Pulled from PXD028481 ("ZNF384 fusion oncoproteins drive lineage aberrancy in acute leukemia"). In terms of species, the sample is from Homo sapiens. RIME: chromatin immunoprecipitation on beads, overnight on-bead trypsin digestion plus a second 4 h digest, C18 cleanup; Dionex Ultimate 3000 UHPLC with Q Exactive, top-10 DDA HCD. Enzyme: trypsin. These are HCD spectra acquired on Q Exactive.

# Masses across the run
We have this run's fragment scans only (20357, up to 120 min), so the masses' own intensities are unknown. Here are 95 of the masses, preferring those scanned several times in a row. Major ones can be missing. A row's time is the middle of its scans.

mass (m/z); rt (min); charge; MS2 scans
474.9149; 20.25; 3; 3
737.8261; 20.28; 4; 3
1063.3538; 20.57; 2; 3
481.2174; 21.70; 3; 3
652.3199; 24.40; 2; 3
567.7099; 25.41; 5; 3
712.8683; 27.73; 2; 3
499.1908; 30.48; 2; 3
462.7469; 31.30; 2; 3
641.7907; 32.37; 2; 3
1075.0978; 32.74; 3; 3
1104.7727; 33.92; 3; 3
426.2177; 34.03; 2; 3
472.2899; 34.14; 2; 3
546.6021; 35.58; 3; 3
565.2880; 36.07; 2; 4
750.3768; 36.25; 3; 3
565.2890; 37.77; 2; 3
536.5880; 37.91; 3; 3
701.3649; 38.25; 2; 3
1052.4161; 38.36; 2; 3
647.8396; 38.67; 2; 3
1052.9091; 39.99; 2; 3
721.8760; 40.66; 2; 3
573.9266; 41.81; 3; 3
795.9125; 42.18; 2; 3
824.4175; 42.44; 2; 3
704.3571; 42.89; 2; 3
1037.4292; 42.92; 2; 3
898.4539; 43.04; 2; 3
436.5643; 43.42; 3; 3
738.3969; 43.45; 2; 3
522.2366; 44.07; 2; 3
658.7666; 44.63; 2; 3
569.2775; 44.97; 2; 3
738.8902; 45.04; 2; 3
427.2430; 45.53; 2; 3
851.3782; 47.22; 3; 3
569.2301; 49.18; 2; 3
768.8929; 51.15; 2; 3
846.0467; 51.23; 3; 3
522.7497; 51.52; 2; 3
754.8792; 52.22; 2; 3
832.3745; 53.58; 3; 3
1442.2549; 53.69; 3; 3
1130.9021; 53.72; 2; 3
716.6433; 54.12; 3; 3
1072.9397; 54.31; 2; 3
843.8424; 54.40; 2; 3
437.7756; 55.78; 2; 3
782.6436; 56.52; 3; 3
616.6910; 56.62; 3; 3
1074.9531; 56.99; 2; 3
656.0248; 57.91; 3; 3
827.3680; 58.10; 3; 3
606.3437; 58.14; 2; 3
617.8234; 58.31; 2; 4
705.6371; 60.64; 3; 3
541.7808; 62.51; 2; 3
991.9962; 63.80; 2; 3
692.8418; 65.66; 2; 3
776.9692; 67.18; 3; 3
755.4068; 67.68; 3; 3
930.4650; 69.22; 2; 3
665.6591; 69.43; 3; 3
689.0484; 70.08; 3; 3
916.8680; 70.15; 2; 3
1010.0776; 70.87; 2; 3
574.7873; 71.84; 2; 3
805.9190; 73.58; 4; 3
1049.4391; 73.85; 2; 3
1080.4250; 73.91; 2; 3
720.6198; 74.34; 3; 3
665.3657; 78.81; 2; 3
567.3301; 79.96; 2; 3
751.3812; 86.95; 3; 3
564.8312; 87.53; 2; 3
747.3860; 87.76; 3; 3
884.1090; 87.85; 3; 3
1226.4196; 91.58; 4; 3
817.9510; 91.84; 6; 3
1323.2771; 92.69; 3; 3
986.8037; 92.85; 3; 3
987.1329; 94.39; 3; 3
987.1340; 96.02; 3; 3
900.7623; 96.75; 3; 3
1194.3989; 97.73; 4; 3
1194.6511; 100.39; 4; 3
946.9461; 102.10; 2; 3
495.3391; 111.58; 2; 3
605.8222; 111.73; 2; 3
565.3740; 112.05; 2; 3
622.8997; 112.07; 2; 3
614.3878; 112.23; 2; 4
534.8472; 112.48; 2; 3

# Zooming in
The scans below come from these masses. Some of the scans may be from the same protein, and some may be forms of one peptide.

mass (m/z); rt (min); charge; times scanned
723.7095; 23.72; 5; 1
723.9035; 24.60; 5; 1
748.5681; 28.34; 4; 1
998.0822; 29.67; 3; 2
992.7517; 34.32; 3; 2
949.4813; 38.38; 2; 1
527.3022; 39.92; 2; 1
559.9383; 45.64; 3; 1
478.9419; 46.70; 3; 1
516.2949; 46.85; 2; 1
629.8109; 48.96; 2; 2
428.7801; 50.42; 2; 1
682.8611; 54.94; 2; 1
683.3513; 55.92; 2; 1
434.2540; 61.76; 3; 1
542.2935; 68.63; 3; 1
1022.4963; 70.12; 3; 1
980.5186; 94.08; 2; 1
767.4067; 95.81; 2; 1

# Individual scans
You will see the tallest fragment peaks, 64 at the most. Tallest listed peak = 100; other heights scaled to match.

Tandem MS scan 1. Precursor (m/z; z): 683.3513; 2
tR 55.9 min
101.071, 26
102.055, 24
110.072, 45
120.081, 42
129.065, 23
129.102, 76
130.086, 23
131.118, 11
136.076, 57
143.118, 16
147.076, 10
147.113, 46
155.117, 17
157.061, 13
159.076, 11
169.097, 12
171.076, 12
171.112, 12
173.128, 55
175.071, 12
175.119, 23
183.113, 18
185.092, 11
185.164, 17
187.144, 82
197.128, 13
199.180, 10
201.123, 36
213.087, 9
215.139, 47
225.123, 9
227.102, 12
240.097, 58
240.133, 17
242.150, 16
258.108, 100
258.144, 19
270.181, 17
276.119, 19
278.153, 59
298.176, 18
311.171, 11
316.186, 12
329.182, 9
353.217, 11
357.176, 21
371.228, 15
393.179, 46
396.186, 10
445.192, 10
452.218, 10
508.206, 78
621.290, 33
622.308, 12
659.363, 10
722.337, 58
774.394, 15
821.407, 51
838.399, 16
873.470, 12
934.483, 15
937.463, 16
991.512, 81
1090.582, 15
Peptide: SSTVGLVTLN(deam)DMK, almost certain, 99%
Protein: Protein FAM50A (FAM50A, Q14320) (or a close relative)
Fragment assignments:
b3-H2O	258.108
y9	991.512
y4	508.206
y1-H2O	129.102
y2	278.153
y6	722.337
y7	821.407
y1	147.113
y3	393.179
y5	621.290
y1-NH3	130.086
b4-H2O	357.176
int. TVG	258.144
b3	276.119
int. VGL	270.181
int. TVG-H2O	240.133
y10	1090.582
int. TVGL	371.228
y8	934.483
b2-H2O	157.061
b2	175.071
a2	147.076
int. TLN(deam)D	445.192

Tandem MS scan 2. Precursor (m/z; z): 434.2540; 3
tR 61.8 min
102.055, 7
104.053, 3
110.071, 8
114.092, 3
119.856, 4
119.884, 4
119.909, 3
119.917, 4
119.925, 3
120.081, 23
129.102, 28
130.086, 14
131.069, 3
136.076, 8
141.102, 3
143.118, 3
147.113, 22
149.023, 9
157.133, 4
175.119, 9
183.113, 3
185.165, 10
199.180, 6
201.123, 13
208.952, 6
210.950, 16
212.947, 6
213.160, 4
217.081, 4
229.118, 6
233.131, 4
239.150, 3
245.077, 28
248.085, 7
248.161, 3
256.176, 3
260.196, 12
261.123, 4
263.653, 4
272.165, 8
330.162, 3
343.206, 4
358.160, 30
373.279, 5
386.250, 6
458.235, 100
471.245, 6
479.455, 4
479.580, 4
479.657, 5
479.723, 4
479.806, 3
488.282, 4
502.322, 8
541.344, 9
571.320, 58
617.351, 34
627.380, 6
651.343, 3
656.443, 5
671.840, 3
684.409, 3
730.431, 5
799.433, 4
Peptide: VRSDLLDELIK, almost certain, 99%
Protein: Transcriptional regulator Kaiso (ZBTB33, Q86T24)
Fragment assignments:
b4	458.235
b5	571.320
y5	617.351
int. LDE	358.160
int. DE	245.077
y1-H2O	129.102
b2-NH3(2+)	120.081
y1	147.113
y1-NH3	130.086
int. DL-CO	201.123
y2	260.196
y4	502.322
imm E	102.055
int. DL	229.118
int. LLDE	471.245
y6	730.431
y3	373.279
int. DE-CO	217.081
b7	799.433
b3	343.206
b2-NH3	239.150
b2	256.176
b6	684.409

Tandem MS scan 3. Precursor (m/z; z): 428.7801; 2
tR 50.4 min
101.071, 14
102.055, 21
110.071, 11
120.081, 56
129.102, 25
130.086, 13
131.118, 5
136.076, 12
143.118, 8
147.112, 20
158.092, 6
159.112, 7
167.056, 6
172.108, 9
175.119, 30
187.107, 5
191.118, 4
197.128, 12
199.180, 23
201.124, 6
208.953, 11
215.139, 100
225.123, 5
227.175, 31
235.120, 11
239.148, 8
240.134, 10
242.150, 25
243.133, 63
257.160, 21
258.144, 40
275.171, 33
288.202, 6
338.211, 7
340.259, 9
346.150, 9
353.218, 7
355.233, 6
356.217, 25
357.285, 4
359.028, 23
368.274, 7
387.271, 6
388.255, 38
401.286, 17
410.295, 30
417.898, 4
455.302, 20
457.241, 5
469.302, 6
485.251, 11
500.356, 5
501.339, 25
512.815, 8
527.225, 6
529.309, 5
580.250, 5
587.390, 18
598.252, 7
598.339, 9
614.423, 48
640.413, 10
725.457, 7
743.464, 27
Peptide: LEILLQK, more likely than not, 65%; else LELLLQK, less likely, 30%
These differ only by I and L, which have the same mass.
Protein: Beta-lactoglobulin (LGB, P02754, Bos taurus) (or a close relative), a common contaminant
Fragment assignments for the leading candidate:
a2	215.139
b2	243.133
y5	614.423
y2-NH3	258.144
y3	388.255
y2	275.171
int. IL	227.175
y6	743.464
b3	356.217
y4	501.339
int. LQ	242.150
y1-H2O	129.102
int. IL-CO	199.180
y2-H2O	257.160
imm E	102.055
y1	147.112
imm Q	101.071
y1-NH3	130.086
int. ILL	340.259
y6-H2O	725.457
int. LLQ	355.233
b4	469.302
b2-H2O	225.123

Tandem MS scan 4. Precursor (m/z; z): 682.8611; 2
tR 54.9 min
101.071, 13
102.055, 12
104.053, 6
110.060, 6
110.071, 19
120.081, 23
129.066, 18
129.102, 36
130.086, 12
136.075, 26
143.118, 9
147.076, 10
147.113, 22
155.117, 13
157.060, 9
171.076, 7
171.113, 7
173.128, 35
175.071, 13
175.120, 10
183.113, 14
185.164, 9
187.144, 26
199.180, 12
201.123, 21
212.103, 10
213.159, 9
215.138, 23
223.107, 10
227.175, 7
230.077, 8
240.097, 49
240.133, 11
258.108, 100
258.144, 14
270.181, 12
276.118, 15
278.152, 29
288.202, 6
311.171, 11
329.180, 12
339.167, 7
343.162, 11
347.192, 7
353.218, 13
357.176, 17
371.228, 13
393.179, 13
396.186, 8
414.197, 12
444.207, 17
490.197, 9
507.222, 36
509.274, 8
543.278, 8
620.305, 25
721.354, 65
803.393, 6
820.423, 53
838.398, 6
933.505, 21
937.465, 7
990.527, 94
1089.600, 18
Compared with scan 1, this peptide measures about 0.98 Da lighter. Shared peaks include that scan's b2, b3, y1, y2 and y3. Shifted by that mass: that scan's y4 to 507.222, y5 to 620.305, y6 to 721.354, y7 to 820.423, y8 to 933.505.
Peptide: SSTVGLVTLNDMK, almost certain, 99%
Protein: Protein FAM50A (FAM50A, Q14320) (or a close relative)
Fragment assignments:
b3-H2O	258.108
y9	990.527
y6	721.354
y7	820.423
y1-H2O	129.102
y4	507.222
int. TV-CO	173.128
y2	278.152
int. TL-CO	187.144
y5	620.305
int. TL	215.138
y1	147.113
int. TV	201.123
y8	933.505
y10	1089.600
b4-H2O	357.176
int. TLND	444.207
b3	276.118
int. TVG	258.144
int. TV-H2O	183.113
y3	393.179
b2	175.071
int. TVGL	371.228
int. VGL	270.181
int. TLN	329.180
y1-NH3	130.086
b5-H2O	414.197
int. TLN-H2O	311.171
int. LND	343.162
int. TVG-H2O	240.133
a2	147.076
int. LV-CO	185.164
int. GL-CO	143.118
y4-NH3	490.197
b2-H2O	157.060
int. LV	213.159
int. ND	230.077
int. GL	171.113
imm M	104.053
y7-NH3	803.393

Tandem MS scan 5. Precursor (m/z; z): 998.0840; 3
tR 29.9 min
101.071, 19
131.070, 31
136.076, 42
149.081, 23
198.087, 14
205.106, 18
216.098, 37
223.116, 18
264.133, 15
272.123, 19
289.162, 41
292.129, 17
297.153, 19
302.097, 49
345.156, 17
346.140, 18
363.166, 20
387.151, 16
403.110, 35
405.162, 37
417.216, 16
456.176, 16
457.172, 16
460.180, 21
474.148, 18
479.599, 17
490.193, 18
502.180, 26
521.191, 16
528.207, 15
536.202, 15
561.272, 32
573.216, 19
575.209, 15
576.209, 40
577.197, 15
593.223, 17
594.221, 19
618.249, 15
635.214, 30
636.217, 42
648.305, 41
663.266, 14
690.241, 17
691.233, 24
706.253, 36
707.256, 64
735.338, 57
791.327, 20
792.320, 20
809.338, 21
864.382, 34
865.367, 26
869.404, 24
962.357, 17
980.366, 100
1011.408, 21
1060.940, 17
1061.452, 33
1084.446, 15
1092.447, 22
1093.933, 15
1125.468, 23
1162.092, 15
Peptide: QSSYSQQPYNN(deam)QGQQQNM(ox)ESSGSQGGR, less likely, 35%; else QSSYSQQPYN(deam)NQGQQQNM(ox)ESSGSQGGR, less likely, 25%; else QSSYSQQPYNNQGQQ(deam)QNM(ox)ESSGSQGGR, less likely, 5%; else QSSYSQQPYNNQGQ(deam)QQNM(ox)ESSGSQGGR, less likely, 5%; else something else, less likely, 30%
These differ only in where the modification sits.
Protein: TATA-binding protein-associated factor 2N (TAF15, Q92804), if the peptide is right
Fragment assignments for the leading candidate:
y8	735.338
imm Y	136.076
y3	289.162
y7	648.305
b2	216.098
y9	864.382
y11-CH4SO	1061.452
y6	561.272
y11	1125.468
y20(2+)	1092.447
y10	1011.408
b7	809.338
b7-NH3	792.320
b7-H2O	791.327
a1	101.071
int. PYNN(deam)	490.193
y4	417.216
y12-H2O(2+)	618.249
b5-NH3	536.202
b6-H2O	663.266
b2-H2O	198.087

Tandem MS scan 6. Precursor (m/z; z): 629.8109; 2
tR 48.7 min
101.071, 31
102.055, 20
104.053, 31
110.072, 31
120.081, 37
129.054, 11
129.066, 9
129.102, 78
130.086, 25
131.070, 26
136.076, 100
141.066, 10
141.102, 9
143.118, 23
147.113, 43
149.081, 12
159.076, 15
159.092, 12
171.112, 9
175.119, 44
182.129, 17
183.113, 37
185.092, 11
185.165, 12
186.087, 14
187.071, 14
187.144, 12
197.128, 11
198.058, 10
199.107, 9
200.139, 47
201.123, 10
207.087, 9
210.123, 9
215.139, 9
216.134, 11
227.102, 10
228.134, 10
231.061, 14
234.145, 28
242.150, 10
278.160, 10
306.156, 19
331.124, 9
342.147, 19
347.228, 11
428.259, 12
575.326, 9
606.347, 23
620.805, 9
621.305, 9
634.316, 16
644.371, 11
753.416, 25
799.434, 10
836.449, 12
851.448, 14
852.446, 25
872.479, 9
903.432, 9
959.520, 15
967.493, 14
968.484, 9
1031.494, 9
Peptide: QVMM(ox)FSATLSK, highly likely, 95%
Protein: Spliceosome RNA helicase DDX39B (DDX39B, Q13838)
Fragment assignments:
y1-H2O	129.102
a2	200.139
y1	147.113
imm F	120.081
a1	101.071
imm M	104.053
y2	234.145
y1-NH3	130.086
y7	753.416
y6	606.347
b3-NH3	342.147
y9-CH4SO	967.493
y8-CH4SO	836.449
y3	347.228
y2-H2O	216.134
b2	228.134
b2-H2O	210.123
precursor-NH3(2+)	621.305
precursor-H2O(2+)	620.805
y9	1031.494

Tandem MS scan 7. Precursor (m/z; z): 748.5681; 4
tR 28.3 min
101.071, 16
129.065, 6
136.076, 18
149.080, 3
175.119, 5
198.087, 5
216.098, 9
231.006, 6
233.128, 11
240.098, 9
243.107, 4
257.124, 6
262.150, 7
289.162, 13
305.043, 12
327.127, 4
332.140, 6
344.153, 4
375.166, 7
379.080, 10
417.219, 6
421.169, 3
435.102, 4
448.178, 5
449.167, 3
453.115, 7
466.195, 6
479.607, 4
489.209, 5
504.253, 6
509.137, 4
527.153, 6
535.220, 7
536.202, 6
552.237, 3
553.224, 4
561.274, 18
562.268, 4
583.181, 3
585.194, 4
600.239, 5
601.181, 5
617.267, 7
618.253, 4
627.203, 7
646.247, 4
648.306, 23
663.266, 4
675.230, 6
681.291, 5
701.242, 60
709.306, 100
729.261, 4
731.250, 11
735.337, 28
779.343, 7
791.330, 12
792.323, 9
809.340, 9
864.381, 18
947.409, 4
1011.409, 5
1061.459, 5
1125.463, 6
Peptide: QSSYSQQPYNNQGQQQNM(ox)ESSGSQGGR, almost certain, 99%
Protein: TATA-binding protein-associated factor 2N (TAF15, Q92804)
Fragment assignments:
y8	735.337
y7	648.306
y9	864.381
imm Y	136.076
y6	561.274
a1	101.071
y3	289.162
b7-H2O	791.330
b7	809.340
b2	216.098
b7-NH3	792.323
int. PYNNQ	617.267
int. PYN	375.166
b5-H2O	535.220
y11	1125.463
y5	504.253
int. QQ	257.124
b4	466.195
y4	417.219
b5-NH3	536.202
y11-CH4SO	1061.459
b2-H2O	198.087
int. PYNN	489.209
y10	1011.409
b6	681.291
y1	175.119
b4-H2O	448.178
b6-H2O	663.266
b5	553.224
int. NQ	243.107
y12-H2O(2+)	618.253
b4-NH3	449.167

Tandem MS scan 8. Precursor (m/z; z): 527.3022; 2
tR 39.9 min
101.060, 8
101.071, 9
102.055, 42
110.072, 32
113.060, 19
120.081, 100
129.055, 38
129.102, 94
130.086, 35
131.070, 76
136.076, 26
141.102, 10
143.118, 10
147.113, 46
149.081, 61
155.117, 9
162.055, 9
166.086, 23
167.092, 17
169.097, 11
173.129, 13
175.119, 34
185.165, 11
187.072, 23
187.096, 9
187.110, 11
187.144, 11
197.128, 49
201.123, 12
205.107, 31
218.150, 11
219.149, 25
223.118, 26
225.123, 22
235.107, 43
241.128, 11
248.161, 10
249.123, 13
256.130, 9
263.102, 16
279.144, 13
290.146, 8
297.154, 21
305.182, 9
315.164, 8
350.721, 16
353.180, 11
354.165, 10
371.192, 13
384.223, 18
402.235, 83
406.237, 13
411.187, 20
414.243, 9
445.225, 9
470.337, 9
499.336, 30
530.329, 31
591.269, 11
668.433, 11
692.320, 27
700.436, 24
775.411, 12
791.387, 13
Peptide: (pyro)-QLEGLKPGTK, almost certain, 99%
Protein: Pogo transposable element with ZNF domain (POGZ, Q7Z3K3)
Fragment assignments:
y1-H2O	129.102
y4	402.235
a2	197.128
y1	147.113
imm E	102.055
y1-NH3	130.086
y5	530.329
y7	700.436
b2	225.123
b4	411.187
y4-H2O	384.223
y7(2+)	350.721
y8-H2O(2+)	406.237
y2	248.161
b3	354.165
y3	305.182
int. PGT	256.130
imm Q	101.071

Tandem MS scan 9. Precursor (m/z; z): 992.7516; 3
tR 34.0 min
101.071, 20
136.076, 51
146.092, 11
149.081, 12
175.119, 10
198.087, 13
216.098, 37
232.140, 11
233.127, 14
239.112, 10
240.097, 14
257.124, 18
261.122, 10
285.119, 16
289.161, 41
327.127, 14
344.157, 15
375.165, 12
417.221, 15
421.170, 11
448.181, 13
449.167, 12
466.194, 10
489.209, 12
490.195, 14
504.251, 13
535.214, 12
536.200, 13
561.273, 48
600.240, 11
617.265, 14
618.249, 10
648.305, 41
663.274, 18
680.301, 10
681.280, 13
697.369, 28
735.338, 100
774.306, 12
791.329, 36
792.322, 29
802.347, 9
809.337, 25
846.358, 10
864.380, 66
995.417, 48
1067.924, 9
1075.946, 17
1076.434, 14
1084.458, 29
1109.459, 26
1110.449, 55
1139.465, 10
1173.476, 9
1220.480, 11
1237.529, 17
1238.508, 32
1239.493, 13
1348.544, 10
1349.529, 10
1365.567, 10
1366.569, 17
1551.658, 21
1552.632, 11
Relative to scan 7, the neutral mass is about 15.01 Da lighter. Shared peaks include scan 7's y1, y3, y4, y5, y6, y7, y8 and y9. Moved by the same mass: that scan's y11 to 1110.449.
Peptide: QSSYSQQPYNNQGQQQN(deam)MESSGSQGGR, highly likely, 90%; else QSSYSQQPYNNQGQQQ(deam)NMESSGSQGGR, less likely, 5%
These differ only in where the modification sits.
Protein: TATA-binding protein-associated factor 2N (TAF15, Q92804)
Fragment assignments for the leading candidate:
y8	735.338
y9	864.380
y11	1110.449
imm Y	136.076
y6	561.273
y10	995.417
y3	289.161
y7	648.305
b2	216.098
b7-H2O	791.329
y12	1238.508
y20(2+)	1084.458
b7-NH3	792.322
b7	809.337
y15	1551.658
a1	101.071
int. QQ	257.124
b6-H2O	663.274
y13	1366.569
y20-NH3(2+)	1075.946
b3-H2O	285.119
int. SQQ	344.157
y4	417.221
int. PYNNQ	617.265
int. PY-CO	233.127
y5	504.251
b2-H2O	198.087
b5-NH3	536.200
b6	681.280
b4-H2O	448.181
int. PYN	375.165
b4-NH3	449.167
y10-H2O(2+)	489.209
b5-H2O	535.214
y2	232.140
y12-H2O	1220.480
y13-NH3	1349.529
int. PY	261.122
y9-H2O	846.358
y1	175.119
y21-H2O(2+)	1139.465
y13-H2O	1348.544
b4	466.194

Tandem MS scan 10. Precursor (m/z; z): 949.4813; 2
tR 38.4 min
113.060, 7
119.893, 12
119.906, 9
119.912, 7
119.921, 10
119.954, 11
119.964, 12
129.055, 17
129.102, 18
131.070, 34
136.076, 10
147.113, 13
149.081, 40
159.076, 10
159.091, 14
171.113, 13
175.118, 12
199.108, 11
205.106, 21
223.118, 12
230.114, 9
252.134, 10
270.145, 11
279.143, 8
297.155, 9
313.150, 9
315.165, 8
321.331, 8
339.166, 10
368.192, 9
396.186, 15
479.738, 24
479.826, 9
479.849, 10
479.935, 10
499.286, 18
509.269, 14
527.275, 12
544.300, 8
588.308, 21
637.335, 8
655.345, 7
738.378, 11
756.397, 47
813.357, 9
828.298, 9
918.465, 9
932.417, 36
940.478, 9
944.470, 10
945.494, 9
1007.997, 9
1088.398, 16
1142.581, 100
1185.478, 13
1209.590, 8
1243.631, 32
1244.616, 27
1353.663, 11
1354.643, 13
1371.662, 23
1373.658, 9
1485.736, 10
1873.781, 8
Peptide: TPASGLQTPTSTPAPGSATR, highly likely, 90%
Protein: Splicing factor ESS-2 homolog (ESS2, Q96DF8)
Fragment assignments:
b12	1142.581
b8	756.397
y13	1243.631
y14	1371.662
y6	588.308
a6	499.286
b5-H2O	396.186
b6-H2O	509.269
a2	171.113
y14-NH3	1354.643
y1	175.118
b6	527.275
b2	199.108
y14-H2O	1353.663
b3	270.145
b8-H2O	738.378
y10	944.470
b4-H2O	339.166
b3-H2O	252.134
int. AS	159.076
int. QT	230.114
int. PASG	313.150
precursor-H2O(2+)	940.478
b7-H2O	637.335
b7	655.345

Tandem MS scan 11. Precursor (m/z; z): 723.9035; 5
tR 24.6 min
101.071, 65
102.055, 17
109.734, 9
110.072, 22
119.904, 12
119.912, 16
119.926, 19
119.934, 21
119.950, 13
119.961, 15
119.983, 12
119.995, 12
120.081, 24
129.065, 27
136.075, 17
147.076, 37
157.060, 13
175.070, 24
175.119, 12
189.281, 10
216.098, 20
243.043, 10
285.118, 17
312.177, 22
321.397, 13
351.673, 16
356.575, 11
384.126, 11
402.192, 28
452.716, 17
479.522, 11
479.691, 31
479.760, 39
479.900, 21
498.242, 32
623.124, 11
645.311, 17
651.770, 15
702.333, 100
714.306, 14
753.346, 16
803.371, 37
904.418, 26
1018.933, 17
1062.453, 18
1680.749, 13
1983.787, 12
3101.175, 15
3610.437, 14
Peptide: SSQSNYGQHGSGSSQSSGYGQHGSSSGQTTGFGQ(deam)HR, highly likely, 90%
Protein: Filaggrin-2 (FLG2, Q5D862)
Fragment assignments:
y6	702.333
imm Q	101.071
y7	803.371
a2	147.076
y4	498.242
y7(2+)	402.192
y8	904.418
b2	175.070
imm F	120.081
y2	312.177
imm H	110.072
int. SQ	216.098
y21(2+)	1062.453
y8(2+)	452.716
b3-H2O	285.118
y20(2+)	1018.933
imm Y	136.075
y5	645.311
y6(2+)	351.673
b2-H2O	157.060
y1	175.119

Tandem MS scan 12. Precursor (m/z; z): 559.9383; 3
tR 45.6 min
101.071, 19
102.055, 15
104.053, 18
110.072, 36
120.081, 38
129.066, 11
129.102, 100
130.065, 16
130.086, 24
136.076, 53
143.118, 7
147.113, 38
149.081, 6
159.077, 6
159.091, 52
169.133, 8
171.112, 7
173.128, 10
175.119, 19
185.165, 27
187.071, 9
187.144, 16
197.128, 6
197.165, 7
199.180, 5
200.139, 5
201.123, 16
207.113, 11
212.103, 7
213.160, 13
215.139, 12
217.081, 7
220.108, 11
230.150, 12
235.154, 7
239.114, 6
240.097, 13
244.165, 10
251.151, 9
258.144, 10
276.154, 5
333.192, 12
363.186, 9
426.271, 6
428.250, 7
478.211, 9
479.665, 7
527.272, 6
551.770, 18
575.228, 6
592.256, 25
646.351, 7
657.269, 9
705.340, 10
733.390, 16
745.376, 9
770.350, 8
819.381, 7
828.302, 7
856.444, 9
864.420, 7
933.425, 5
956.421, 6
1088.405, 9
Peptide: KLGEMWNNLNDSEK, almost certain, 99%
Protein: High mobility group protein B3 (HMGB3, O15347)
Fragment assignments:
y1-H2O	129.102
imm W	159.091
y1	147.113
y5	592.256
y1-NH3	130.086
imm M	104.053
imm E	102.055
y6	705.340
y2-H2O	258.144
y3	363.186
y4	478.211
b6	745.376
b4	428.250
y7	819.381
b8-NH3	956.421
y5-NH3	575.228
y2	276.154
y8	933.425

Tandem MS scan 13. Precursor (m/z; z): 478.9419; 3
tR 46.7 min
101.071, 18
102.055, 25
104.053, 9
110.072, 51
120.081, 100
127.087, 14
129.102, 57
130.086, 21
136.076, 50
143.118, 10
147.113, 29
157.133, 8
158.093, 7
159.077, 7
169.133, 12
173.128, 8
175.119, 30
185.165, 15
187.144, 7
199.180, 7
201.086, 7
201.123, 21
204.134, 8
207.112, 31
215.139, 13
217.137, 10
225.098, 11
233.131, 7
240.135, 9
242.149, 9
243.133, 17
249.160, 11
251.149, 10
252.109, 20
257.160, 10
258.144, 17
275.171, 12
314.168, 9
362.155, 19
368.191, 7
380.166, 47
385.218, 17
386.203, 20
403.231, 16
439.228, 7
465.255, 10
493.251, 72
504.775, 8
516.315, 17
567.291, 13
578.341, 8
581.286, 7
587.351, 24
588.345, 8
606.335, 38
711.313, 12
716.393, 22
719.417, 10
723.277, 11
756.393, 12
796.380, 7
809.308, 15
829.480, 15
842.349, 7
Peptide: HNQLILEAIQQK, almost certain, 99%
Protein: Zinc finger and BTB domain-containing protein 40 (ZBTB40, Q9NUA8)
Fragment assignments:
b4	493.251
y1-H2O	129.102
imm H	110.072
b3	380.166
b5	606.335
y1	147.113
imm E	102.055
y5	587.351
y6	716.393
y1-NH3	130.086
b2	252.109
y3-NH3	386.203
b3-H2O	362.155
imm Q	101.071
y2-NH3	258.144
y3-H2O	385.218
y4	516.315
y3	403.231
y7	829.480
y2	275.171
y2-H2O	257.160
a4	465.255
b6	719.417
int. LEA	314.168
a5	578.341

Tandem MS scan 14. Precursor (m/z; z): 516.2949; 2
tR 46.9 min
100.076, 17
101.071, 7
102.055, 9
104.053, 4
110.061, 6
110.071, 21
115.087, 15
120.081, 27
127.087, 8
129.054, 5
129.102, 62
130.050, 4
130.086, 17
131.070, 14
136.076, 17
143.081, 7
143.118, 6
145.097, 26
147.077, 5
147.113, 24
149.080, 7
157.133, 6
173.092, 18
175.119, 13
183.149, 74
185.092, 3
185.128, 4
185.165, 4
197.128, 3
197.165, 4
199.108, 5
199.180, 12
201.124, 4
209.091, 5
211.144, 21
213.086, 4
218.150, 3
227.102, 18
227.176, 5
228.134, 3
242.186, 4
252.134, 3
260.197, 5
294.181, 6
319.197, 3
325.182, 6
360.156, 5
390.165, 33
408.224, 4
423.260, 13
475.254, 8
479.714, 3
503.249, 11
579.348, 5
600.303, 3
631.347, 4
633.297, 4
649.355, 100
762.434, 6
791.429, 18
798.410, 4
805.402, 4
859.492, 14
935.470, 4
Peptide: ATPIPEYLK, almost certain, 99%
Protein: DDB1- and CUL4-associated factor 16 (DCAF16, Q9NXF7)
Fragment assignments:
y5	649.355
y1-H2O	129.102
int. PEY	390.165
a2	145.097
y1	147.113
b2	173.092
y1-NH3	130.086
imm Y	136.076
y7	859.492
y3	423.260
int. IPEY	503.249
imm E	102.055
y5(2+)	325.182
y6	762.434
y2	260.197
y5-H2O	631.347
y2-H2O	242.186
int. PIPEY	600.303
b3-H2O	252.134

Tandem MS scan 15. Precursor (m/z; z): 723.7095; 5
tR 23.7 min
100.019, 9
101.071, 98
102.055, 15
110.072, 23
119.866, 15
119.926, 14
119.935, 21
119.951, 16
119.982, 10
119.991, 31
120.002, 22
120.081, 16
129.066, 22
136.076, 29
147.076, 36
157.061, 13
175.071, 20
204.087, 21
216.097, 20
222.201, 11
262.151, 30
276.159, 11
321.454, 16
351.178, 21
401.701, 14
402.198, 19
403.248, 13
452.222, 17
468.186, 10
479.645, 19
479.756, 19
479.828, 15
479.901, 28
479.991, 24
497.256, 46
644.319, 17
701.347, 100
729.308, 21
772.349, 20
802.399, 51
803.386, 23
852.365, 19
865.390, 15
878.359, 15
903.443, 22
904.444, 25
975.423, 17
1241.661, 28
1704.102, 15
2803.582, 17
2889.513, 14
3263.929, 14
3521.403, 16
Relative to scan 11, the neutral mass is about 0.97 Da lighter. The peaks in common include that scan's b2. Moved by the same mass, divided by the ion's charge: that scan's y6 to 701.347, y6(2+) to 351.178, y7 to 802.399, y7(2+) to 401.701, y8 to 903.443.
Peptide: SSQSNYGQHGSGSSQSSGYGQHGSSSGQTTGFGQHR, about even, 60%; else something else, about even, 40%
Protein: Filaggrin-2 (FLG2, Q5D862), if the peptide is right
Fragment assignments:
y6	701.347
imm Q	101.071
y7	802.399
y4	497.256
a2	147.076
imm Y	136.076
y8 M+1	904.444
imm H	110.072
y8	903.443
y6(2+)	351.178
b2	175.071
y15(2+)	772.349
b8	852.365
y5	644.319
y8(2+)	452.222
imm F	120.081
y7(2+)	401.701
b2-H2O	157.061

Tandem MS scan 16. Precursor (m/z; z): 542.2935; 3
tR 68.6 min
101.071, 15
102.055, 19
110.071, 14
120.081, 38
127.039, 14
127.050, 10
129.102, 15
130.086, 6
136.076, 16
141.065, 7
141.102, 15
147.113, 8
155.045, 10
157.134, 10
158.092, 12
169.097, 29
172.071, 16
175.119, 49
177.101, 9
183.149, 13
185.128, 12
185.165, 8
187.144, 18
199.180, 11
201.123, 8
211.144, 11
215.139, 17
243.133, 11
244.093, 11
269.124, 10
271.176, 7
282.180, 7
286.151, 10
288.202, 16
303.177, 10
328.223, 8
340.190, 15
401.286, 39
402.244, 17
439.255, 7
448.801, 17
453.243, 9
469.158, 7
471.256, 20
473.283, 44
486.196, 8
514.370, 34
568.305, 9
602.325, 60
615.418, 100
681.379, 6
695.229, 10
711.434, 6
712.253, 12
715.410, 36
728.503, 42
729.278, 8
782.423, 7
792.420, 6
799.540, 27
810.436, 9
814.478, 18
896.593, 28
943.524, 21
Peptide: GNENAN(deam)GAPAITLLIR, highly likely, 95%
Protein: FACT complex subunit SPT16 (SUPT16H, Q9Y5B9)
Fragment assignments:
y5	615.418
y1	175.119
y6	728.503
y3	401.286
y4	514.370
y8	896.593
y7	799.540
imm E	102.055
y8(2+)	448.801
b2	172.071
y2	288.202
b8-NH3	712.253
y1-NH3	158.092
int. AN(deam)G	244.093
b2-NH3	155.045
b8	729.278
int. ITL	328.223
b5	486.196
int. PAI	282.180
y2-NH3	271.176

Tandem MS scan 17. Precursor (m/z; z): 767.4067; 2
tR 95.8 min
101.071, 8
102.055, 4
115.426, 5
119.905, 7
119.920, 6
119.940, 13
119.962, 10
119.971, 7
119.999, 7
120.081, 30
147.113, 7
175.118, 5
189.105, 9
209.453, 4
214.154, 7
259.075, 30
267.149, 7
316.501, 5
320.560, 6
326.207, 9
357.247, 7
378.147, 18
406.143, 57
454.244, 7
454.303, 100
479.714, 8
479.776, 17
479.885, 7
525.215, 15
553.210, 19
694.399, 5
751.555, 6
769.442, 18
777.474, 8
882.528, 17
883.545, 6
Peptide: (pyro)-QM(ox)FFVISLDPPIK, almost certain, 99%
Protein: FACT complex subunit SSRP1 (SSRP1, Q08945)
Fragment assignments:
y4	454.303
b3	406.143
imm F	120.081
b2	259.075
b4	553.210
y7	769.442
a3	378.147
y8	882.528
a4	525.215
imm Q	101.071
y1	147.113
y3	357.247

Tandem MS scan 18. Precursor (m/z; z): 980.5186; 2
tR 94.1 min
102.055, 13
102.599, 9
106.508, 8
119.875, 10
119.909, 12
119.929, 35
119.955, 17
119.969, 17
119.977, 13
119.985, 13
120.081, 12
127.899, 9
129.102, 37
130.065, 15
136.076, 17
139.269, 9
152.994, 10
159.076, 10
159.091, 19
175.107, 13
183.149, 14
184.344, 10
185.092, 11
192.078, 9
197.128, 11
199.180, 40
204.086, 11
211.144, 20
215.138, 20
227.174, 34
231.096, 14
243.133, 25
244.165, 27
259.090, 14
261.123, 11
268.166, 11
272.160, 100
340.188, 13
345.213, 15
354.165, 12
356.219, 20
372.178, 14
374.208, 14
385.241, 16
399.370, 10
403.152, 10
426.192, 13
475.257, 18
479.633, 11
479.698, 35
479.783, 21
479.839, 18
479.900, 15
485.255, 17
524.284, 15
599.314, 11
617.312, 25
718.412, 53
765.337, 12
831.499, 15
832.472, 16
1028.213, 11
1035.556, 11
Peptide: LLEELEDTWLPYLTPK, highly likely, 90%
Protein: Alpha-ketoglutarate-dependent dioxygenase FTO (FTO, Q9C0B1)
Fragment assignments:
y6	718.412
a2	199.180
y1-H2O	129.102
b2	227.174
y2	244.165
b3	356.219
imm W	159.091
int. PYLT	475.257
b4	485.255
imm Y	136.076
y3	345.213
y7	831.499
int. LPY	374.208
int. LEE	372.178
imm E	102.055
int. LEE-H2O	354.165

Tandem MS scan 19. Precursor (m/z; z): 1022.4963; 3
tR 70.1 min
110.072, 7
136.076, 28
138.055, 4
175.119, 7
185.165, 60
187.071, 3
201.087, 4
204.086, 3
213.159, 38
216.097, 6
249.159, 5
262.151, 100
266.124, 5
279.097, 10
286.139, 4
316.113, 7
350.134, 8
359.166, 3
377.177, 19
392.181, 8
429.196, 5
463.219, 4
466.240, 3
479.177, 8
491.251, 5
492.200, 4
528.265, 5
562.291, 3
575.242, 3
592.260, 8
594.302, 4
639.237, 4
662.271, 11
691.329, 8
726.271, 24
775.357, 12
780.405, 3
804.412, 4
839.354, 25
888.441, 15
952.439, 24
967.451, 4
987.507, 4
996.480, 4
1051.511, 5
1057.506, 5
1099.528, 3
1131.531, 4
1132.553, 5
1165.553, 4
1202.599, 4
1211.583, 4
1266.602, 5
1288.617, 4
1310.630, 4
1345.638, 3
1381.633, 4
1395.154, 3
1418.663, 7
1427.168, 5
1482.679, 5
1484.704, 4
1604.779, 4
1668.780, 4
Peptide: VLYDAEISQIHQSVTDTNVILSM(ox)DN(deam)SR, almost certain, 99%
Protein: Keratin, type II cytoskeletal 2 epidermal (KRT2, P35908) (or a close relative)
Fragment assignments:
y2	262.151
a2	185.165
b2	213.159
imm Y	136.076
y7	839.354
y6	726.271
y8	952.439
y3	377.177
y8-CH4SO	888.441
y7-CH4SO	775.357
y6-CH4SO	662.271
int. YD	279.097
int. LYD	392.181
int. YDA	350.134
b6	691.329
int. YDAE	479.177
y1	175.119
y25-NH3(2+)	1418.663
imm H	110.072
int. DAE	316.113
int. SQ	216.097
y11	1266.602
int. HQ	266.124
int. DAEI	429.196
y9	1051.511
y25(2+)	1427.168
b4	491.251
y13	1482.679
b19(2+)	1057.506
y9-CH4SO	987.507
y15	1668.780
y10	1165.553
y20(2+)	1131.531
y5	639.237
y17(2+)	967.451
y4	492.200
int. LYDA	463.219
y11-CH4SO	1202.599
int. AE	201.087
y15-CH4SO	1604.779
b7	804.412
y12	1381.633
y24(2+)	1345.638
b5	562.291
int. SQIH	466.240
y3-H2O	359.166
y25-CH4SO(2+)	1395.154
y5-CH4SO	575.242
int. DA	187.071

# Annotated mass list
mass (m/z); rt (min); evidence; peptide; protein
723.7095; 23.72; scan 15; SSQSNYGQHGSGSSQSSGYGQHGSSSGQTTGFGQHR (uncertain); FLG2, if the peptide is right
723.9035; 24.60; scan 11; SSQSNYGQHGSGSSQSSGYGQHGSSSGQTTGFGQ(deam)HR; FLG2
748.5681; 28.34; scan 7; QSSYSQQPYNNQGQQQNM(ox)ESSGSQGGR; TAF15
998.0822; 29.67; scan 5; QSSYSQQPYNN(deam)QGQQQNM(ox)ESSGSQGGR (only a guess); TAF15, if the peptide is right
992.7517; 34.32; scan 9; QSSYSQQPYNNQGQQQN(deam)MESSGSQGGR (site uncertain); TAF15
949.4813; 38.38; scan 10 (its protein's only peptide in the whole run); TPASGLQTPTSTPAPGSATR; ESS2 (rests on one peptide)
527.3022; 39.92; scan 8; (pyro)-QLEGLKPGTK; POGZ
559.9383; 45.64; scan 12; KLGEMWNNLNDSEK; HMGB3
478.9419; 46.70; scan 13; HNQLILEAIQQK; ZBTB40
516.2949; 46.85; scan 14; ATPIPEYLK; DCAF16
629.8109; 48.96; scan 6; QVMM(ox)FSATLSK; DDX39B
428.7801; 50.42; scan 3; LEILLQK (I or L uncertain); LGB of Bos taurus (or a close relative), a contaminant
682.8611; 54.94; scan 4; SSTVGLVTLNDMK; FAM50A (or a close relative)
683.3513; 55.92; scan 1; SSTVGLVTLN(deam)DMK; FAM50A (or a close relative)
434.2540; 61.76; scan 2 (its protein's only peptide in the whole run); VRSDLLDELIK; ZBTB33 (rests on one peptide)
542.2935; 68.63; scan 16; GNENAN(deam)GAPAITLLIR; SUPT16H
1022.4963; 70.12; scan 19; VLYDAEISQIHQSVTDTNVILSM(ox)DN(deam)SR; KRT2 (or a close relative)
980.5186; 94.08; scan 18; LLEELEDTWLPYLTPK; FTO
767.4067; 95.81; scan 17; (pyro)-QM(ox)FFVISLDPPIK; SSRP1